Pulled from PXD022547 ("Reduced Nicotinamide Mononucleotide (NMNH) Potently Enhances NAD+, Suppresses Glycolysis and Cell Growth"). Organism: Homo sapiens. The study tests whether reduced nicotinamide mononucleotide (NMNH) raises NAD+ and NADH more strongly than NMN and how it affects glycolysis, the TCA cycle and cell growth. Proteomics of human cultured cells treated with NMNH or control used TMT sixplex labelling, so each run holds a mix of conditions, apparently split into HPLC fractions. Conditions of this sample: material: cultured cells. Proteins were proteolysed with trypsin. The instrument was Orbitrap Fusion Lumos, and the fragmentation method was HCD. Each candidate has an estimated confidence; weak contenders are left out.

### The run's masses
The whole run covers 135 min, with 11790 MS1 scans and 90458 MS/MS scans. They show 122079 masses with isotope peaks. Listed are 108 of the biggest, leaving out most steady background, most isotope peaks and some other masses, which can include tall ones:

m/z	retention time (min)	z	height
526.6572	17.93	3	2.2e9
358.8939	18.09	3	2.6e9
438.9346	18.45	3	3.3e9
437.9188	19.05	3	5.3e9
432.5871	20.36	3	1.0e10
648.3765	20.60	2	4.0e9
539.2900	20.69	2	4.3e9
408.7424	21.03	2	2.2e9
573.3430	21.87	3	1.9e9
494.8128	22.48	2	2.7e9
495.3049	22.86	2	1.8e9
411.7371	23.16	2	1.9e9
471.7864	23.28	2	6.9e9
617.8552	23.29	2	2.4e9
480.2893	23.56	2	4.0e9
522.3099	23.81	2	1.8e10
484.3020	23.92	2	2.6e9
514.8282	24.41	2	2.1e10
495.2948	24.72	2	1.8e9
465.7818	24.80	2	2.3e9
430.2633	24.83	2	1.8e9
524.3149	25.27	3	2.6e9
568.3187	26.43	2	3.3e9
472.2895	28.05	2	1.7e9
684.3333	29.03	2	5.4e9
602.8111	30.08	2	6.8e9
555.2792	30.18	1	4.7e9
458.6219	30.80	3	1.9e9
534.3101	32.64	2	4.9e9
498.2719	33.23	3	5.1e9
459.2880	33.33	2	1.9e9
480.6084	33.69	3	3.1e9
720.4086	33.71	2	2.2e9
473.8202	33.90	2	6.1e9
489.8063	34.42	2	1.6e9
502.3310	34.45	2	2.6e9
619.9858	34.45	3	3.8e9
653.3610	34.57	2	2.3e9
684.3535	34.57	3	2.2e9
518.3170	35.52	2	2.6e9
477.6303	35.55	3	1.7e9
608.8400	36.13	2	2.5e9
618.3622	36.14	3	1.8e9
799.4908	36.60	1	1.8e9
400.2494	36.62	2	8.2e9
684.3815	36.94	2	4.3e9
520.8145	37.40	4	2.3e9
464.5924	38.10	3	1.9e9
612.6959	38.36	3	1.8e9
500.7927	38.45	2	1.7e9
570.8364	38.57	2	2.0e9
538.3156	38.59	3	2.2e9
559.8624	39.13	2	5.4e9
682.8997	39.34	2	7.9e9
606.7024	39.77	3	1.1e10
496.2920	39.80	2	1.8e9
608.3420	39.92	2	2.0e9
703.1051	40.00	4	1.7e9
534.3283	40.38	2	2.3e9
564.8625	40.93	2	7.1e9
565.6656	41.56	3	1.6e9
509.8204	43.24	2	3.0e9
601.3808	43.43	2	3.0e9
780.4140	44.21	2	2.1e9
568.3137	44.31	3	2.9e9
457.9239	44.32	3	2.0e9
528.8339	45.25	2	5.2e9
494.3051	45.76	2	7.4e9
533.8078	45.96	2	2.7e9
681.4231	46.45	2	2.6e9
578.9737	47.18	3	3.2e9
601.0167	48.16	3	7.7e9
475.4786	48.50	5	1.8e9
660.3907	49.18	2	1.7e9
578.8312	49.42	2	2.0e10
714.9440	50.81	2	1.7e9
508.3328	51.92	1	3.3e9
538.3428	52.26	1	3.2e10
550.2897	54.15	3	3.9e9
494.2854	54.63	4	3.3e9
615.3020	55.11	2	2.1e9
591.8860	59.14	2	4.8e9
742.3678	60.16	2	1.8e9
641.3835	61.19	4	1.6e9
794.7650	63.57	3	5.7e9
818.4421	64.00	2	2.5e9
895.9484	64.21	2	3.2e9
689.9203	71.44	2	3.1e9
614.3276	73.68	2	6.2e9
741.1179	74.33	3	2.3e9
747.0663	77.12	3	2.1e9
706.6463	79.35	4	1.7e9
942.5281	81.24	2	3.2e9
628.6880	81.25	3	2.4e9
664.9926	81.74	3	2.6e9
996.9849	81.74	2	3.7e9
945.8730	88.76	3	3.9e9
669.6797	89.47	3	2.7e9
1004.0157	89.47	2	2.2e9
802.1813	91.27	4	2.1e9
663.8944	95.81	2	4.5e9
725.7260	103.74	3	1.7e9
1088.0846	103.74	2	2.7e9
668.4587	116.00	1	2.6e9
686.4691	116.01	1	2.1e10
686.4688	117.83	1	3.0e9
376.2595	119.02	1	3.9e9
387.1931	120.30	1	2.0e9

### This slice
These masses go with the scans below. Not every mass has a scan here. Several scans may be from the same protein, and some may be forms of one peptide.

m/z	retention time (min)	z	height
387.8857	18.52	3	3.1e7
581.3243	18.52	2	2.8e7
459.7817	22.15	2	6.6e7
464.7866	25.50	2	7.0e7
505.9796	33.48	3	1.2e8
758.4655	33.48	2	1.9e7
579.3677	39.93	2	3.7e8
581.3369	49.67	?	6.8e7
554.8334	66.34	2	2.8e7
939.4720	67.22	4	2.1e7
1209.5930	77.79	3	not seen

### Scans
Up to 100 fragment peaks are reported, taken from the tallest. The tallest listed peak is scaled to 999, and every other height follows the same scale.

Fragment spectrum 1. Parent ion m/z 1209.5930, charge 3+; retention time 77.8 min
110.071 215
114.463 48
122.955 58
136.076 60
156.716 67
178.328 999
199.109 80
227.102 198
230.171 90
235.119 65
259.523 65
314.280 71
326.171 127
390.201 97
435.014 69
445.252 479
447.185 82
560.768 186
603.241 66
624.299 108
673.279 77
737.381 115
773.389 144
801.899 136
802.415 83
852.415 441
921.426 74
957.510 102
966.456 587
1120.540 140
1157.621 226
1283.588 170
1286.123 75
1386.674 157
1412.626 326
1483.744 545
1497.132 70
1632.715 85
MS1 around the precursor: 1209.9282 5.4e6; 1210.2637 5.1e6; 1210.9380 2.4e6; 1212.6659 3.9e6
Annotation: 445.252 y4, 773.389 y8, 957.510 y10, 1157.621 y12, 1386.674 y15, 1483.744 y16, 390.201 b1, 624.299 b3, 737.381 b4, 852.415 b5, 966.456 b6, 1120.540 b8, 1283.588 b9, 1412.626 b10, 1286.123 b22++, 801.899 y17-H2O++, 199.109 int. EP-CO, 227.102 int. EP, 235.119 int. HP, 326.171 int. PEV, 447.185 int. PGYE, 673.279 int. PGYEPE, 110.071 immonium H, 136.076 immonium Y, 230.171 tag ion
Best candidate: (+229.16)-C(+57.02)FSIDNPGYEPEVVAVHPGGDTVAIGGVDGNVR
ID confidence: 90%
From: WD repeat-containing protein 1 (WDR1, O75083)

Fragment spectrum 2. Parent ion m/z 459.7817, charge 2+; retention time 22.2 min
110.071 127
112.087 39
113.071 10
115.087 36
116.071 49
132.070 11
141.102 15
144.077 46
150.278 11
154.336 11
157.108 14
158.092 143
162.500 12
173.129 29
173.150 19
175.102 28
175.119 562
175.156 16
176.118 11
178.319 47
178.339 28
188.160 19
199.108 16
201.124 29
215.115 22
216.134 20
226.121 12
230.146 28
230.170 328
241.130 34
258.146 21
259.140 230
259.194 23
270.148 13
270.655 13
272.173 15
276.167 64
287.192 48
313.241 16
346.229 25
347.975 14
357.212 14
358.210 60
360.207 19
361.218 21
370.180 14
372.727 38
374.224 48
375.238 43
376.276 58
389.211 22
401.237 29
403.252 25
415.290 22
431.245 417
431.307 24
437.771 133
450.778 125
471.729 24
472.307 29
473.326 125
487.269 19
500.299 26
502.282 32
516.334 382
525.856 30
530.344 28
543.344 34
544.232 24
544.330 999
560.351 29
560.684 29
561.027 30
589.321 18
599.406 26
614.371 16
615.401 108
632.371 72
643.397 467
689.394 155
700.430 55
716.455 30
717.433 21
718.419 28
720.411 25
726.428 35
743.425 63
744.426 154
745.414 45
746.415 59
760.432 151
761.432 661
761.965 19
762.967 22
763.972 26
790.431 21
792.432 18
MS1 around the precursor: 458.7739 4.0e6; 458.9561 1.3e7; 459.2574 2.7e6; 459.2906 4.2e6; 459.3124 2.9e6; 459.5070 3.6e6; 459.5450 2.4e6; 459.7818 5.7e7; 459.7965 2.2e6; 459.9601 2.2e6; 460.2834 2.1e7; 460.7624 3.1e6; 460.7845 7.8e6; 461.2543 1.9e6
Annotation: 175.119 y1, 276.167 y2, 375.238 y3, 632.371 y6, 287.192 b1, 374.224 b2, 431.245 b3, 544.330 b4, 643.397 b5, 157.108 y1-H2O, 158.092 y1-NH3, 259.140 y2-NH3, 358.210 y3-NH3, 726.428 b6-H2O, 259.194 a1, 346.229 a2, 403.252 a3, 516.334 a4, 615.401 a5, 450.778 parent-H2O++, 173.129 int. VT-CO, 201.124 int. VT, 258.146 int. SGI, 357.212 int. SGIV, 112.087 immonium R-NH3, 230.170 tag ion
Best candidate: (+229.16)-GSGIVTR
ID confidence: 65%
Also possible: (+229.16)-GSGLVTR 35%
From: Dynamin-2 (DNM2, P50570) (or a close relative)

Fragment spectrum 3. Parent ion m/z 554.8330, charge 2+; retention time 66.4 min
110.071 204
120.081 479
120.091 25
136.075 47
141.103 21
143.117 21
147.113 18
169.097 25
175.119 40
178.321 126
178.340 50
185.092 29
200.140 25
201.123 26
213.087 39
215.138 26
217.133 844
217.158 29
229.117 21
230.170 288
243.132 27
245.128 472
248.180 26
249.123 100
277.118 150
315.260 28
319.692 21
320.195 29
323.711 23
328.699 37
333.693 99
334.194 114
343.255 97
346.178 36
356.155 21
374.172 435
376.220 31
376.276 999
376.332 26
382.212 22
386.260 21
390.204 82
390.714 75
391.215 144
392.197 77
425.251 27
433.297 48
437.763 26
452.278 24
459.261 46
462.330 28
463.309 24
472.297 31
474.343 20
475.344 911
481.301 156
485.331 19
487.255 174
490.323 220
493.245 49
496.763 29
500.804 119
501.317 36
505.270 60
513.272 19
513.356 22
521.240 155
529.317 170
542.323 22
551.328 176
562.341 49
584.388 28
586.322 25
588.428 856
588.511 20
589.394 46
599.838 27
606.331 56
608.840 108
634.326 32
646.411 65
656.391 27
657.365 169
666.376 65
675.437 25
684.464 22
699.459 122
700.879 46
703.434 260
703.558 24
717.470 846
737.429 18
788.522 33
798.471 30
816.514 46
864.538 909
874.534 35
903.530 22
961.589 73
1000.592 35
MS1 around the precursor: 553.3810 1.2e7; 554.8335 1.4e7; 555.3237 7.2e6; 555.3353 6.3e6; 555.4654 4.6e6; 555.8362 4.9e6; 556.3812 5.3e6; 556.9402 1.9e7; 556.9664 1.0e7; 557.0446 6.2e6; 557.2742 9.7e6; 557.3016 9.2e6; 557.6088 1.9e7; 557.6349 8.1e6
Annotation: 376.276 y1, 475.344 y2, 588.428 y3, 717.470 y4, 864.538 y5, 961.589 y6, 481.301 y6++, 245.128 b2, 392.197 b3, 521.240 b4, 634.326 b5, 699.459 y4-H2O, 472.297 y6-H2O++, 217.133 a2, 493.245 a4, 606.331 a5, 215.138 int. EL-CO, 243.132 int. EL, 249.123 int. FE-CO, 277.118 int. FE, 374.172 int. PFE, 390.204 int. FEL, 487.255 int. PFEL, 586.322 int. PFELV, 120.081 immonium F, 230.170 tag ion
Best candidate: FPFELVK(+229.16)
ID confidence: 95%
From: Dynamin-2 (DNM2, P50570) (or a close relative)

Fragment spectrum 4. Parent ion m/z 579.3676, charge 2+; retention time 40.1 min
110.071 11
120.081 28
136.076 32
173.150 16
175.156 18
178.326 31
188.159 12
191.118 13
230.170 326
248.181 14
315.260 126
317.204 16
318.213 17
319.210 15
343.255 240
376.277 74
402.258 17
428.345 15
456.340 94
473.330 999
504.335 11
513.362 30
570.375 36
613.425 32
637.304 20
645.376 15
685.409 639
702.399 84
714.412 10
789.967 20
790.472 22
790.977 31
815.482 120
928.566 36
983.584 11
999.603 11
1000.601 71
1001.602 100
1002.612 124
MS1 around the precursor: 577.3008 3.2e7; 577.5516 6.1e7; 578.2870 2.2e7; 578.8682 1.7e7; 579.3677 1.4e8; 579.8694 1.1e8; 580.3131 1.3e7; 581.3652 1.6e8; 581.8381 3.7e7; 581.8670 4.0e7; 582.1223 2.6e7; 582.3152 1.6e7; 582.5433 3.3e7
Annotation: 376.277 y1, 473.330 y2, 645.376 y4, 702.399 y5, 815.482 y6, 343.255 b1, 456.340 b2, 513.362 b3, 570.375 b4, 685.409 b5, 315.260 a1, 428.345 a2, 230.170 tag ion
Best candidate: (+229.16)-IIGGDPK(+229.16)
ID confidence: 99%
From: WD repeat-containing protein 1 (WDR1, O75083)

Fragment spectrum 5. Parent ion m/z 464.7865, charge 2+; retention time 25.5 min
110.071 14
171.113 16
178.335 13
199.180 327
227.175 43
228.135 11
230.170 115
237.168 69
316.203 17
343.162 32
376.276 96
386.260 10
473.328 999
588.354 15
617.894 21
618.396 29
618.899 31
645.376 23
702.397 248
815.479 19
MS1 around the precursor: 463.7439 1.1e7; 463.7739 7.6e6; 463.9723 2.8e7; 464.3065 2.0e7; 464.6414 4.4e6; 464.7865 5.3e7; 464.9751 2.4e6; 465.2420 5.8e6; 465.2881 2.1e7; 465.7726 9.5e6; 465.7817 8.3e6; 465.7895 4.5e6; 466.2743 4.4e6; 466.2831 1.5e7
Against scan 4, the neutral mass is about 229.16 Da lighter. Recurring here: that scan's y1, y2, y4, y5 and y6. Moved by the same mass: that scan's b2 to 227.175.
Annotation: 376.276 y1, 473.328 y2, 588.354 y3, 645.376 y4, 702.397 y5, 815.479 y6, 227.175 b2, 199.180 a2, 171.113 int. IG, 228.135 int. IGG, 343.162 int. IGGD, 230.170 tag ion
Best candidate: IIGGDPK(+229.16)
ID confidence: 99%
From: WD repeat-containing protein 1 (WDR1, O75083)

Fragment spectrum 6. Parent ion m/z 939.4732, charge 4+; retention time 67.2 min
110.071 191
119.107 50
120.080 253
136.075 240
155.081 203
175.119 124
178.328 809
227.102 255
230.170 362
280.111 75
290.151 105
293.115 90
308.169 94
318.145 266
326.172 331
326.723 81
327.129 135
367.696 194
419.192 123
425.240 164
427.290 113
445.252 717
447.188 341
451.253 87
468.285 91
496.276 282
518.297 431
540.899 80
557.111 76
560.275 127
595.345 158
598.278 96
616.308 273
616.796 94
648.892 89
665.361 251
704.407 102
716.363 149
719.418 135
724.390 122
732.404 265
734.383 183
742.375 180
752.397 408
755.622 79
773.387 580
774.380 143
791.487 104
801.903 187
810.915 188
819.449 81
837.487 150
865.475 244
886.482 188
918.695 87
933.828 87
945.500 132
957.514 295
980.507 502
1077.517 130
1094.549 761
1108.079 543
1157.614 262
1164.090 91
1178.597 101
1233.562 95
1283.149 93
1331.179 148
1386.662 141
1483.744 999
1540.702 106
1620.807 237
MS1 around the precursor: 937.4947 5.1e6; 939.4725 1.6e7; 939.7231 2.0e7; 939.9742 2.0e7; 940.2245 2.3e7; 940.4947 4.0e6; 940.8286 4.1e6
Compared with scan 1, the neutral mass is about 128.11 Da heavier. Shared peaks include that scan's y4, y8, y10, y12 and y16. Moved by the same mass: that scan's b1 to 518.297 (b2 here), b3 to 752.397 (b4 here), b4 to 865.475 (b5 here), b5 to 980.507 (b6 here), b6 to 1094.549 (b7 here).
Annotation: 175.119 y1, 445.252 y4, 560.275 y5, 716.363 y7, 773.387 y8, 886.482 y9, 957.514 y10, 1157.614 y12, 1483.744 y16, 742.375 y16++, 1620.807 y17, 810.915 y17++, 945.500 y20++, 1108.079 y23++, 1331.179 y27++, 518.297 b2, 665.361 b3, 752.397 b4, 865.475 b5, 980.507 b6, 1094.549 b7, 1540.702 b11, 801.903 y17-H2O++, 1164.090 y24-NH3++, 734.383 b4-H2O, 367.696 b4-H2O++, 1077.517 b7-NH3, 616.308 b9-NH3++, 837.487 a5, 155.081 int. PG, 227.102 int. EP, 293.115 int. YE, 308.169 int. AVH, 318.145 int. PGY, 326.172 int. PEV, 327.129 int. DNP, 425.240 int. PEVV, 447.188 int. PGYE, 496.276 int. PEVVA, 595.345 int. PEVVAV, 110.071 immonium H, 120.080 immonium F, 136.075 immonium Y, 230.170 tag ion
Best candidate: K(+229.16)C(+57.02)FSIDNPGYEPEVVAVHPGGDTVAIGGVDGNVR
ID confidence: 99%
From: WD repeat-containing protein 1 (WDR1, O75083)

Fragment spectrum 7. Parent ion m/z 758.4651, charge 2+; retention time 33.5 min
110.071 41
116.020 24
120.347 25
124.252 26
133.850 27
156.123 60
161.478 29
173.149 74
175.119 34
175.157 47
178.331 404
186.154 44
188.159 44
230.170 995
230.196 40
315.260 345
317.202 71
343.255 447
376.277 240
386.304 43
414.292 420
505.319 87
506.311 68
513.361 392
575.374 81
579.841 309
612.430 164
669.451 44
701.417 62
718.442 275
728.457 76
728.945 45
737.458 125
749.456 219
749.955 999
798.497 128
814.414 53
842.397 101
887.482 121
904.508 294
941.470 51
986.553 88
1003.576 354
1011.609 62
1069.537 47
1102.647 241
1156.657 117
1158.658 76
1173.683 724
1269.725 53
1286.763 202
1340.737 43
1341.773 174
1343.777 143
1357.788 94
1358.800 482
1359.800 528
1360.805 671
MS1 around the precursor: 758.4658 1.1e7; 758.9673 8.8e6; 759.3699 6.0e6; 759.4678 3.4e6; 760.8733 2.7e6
Annotation: 376.277 y1, 505.319 y2, 718.442 y4, 904.508 y6, 1003.576 y7, 1102.647 y8, 1173.683 y9, 343.255 b1, 414.292 b2, 513.361 b3, 612.430 b4, 669.451 b5, 798.497 b6, 1011.609 b8, 506.311 b8++, 701.417 y4-NH3, 887.482 y6-NH3, 986.553 y7-NH3, 1156.657 y9-NH3, 315.260 a1, 749.456 parent-H2O++, 749.955 parent-NH3++, 230.170 tag ion
Best candidate: (+229.16)-IAVVGEGREK(+229.16)
ID confidence: 99%
From: WD repeat-containing protein 1 (WDR1, O75083)

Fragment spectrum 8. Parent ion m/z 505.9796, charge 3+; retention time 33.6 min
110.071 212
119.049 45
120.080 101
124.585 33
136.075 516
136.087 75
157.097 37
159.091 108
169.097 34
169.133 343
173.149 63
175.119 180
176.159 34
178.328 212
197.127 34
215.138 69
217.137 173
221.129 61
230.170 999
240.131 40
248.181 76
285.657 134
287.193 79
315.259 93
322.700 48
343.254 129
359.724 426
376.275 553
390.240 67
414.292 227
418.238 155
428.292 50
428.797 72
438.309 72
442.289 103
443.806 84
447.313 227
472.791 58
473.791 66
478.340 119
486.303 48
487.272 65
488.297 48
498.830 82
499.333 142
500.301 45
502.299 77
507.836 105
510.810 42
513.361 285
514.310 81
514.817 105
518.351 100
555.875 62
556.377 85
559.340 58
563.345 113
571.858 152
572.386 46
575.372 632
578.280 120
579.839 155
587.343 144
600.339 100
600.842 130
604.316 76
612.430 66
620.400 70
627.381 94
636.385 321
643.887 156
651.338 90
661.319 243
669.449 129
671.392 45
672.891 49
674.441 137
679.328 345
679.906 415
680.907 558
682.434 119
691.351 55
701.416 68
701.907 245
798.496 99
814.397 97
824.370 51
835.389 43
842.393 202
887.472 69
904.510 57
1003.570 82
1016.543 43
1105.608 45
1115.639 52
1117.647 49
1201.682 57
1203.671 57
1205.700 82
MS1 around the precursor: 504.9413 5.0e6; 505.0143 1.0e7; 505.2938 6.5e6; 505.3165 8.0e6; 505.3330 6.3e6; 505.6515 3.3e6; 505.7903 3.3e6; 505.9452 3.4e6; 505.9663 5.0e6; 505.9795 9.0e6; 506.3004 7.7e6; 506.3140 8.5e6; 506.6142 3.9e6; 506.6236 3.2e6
Same neutral mass as scan 7, at another charge and at about the same time. The peaks in common include scan 7's b2, b3, b4, b5, b6, y1, y6 and y7.
Annotation: 376.275 y1, 359.724 y4++, 904.510 y6, 1003.570 y7, 587.343 y9++, 343.254 b1, 414.292 b2, 513.361 b3, 612.430 b4, 669.449 b5, 798.496 b6, 488.297 y2-NH3, 322.700 y3-NH3++, 701.416 y4-NH3, 887.472 y6-NH3, 315.259 a1, 500.301 parent-NH3+++, 230.170 tag ion
Best candidate: (+229.16)-IAVVGEGREK(+229.16)
ID confidence: 99%
From: WD repeat-containing protein 1 (WDR1, O75083)

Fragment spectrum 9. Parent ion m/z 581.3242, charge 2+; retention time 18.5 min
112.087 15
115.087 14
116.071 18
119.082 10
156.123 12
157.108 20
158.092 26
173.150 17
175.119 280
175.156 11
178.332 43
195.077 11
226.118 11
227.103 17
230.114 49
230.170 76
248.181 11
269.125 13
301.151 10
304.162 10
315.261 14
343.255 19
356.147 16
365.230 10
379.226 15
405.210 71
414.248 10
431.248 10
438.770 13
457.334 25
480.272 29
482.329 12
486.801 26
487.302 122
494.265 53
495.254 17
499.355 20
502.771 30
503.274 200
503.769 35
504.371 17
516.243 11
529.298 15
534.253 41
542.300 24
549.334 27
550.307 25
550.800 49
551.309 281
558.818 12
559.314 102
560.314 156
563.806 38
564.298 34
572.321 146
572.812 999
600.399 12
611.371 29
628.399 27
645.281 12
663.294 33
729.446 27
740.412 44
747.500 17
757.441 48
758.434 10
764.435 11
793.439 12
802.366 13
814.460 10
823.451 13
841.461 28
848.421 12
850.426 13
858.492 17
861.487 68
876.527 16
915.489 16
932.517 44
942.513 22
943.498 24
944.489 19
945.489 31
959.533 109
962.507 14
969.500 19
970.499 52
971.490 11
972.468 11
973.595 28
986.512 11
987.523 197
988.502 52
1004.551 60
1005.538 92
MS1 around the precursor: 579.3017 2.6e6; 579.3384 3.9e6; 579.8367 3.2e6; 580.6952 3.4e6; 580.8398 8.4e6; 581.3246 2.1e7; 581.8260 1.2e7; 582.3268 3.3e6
Annotation: 175.119 y1, 304.162 y2, 405.210 y3, 534.253 y4, 663.294 y5, 343.255 b1, 499.355 b2, 628.399 b3, 757.441 b4, 379.226 b4++, 858.492 b5, 987.523 b6, 494.265 b6++, 157.108 y1-H2O, 158.092 y1-NH3, 516.243 y4-H2O, 645.281 y5-H2O, 802.366 y6-NH3, 482.329 b2-NH3, 611.371 b3-NH3, 740.412 b4-NH3, 841.461 b5-NH3, 970.499 b6-NH3, 315.261 a1, 600.399 a3, 729.446 a4, 959.533 a6, 572.321 parent-H2O++, 572.812 parent-NH3++, 112.087 immonium R-NH3, 230.170 tag ion
Best candidate: (+229.16)-LREETER
ID confidence: 98%
From: Dynamin-2 (DNM2, P50570) (or a close relative)

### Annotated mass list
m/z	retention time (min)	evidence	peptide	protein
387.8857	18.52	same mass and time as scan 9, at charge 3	(+229.16)-LREETER	DNM2 (or a close relative)
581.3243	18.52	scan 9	(+229.16)-LREETER	DNM2 (or a close relative)
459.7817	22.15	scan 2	(+229.16)-GSGIVTR (I or L uncertain)	DNM2 (or a close relative)
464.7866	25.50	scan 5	IIGGDPK(+229.16)	WDR1
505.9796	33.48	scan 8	(+229.16)-IAVVGEGREK(+229.16)	WDR1
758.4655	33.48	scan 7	(+229.16)-IAVVGEGREK(+229.16)	WDR1
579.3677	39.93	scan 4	(+229.16)-IIGGDPK(+229.16)	WDR1
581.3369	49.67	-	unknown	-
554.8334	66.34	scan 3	FPFELVK(+229.16)	DNM2 (or a close relative)
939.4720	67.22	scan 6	K(+229.16)C(+57.02)FSIDNPGYEPEVVAVHPGGDTVAIGGVDGNVR	WDR1
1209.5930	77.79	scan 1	(+229.16)-C(+57.02)FSIDNPGYEPEVVAVHPGGDTVAIGGVDGNVR	WDR1

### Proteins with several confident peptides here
- Scans 1, 4, 5, 6, 7 and 8: 4 peptides of WD repeat-containing protein 1 (WDR1, O75083). These scans cover residues 22-28, 117-126 and 437-470 of its 606 residues.
- Scans 2, 3 and 9: 3 peptides of Dynamin-2 (DNM2, P50570). These scans cover residues 60-66, 370-376 and 452-458 of its 870 residues. Each could also come from a close relative.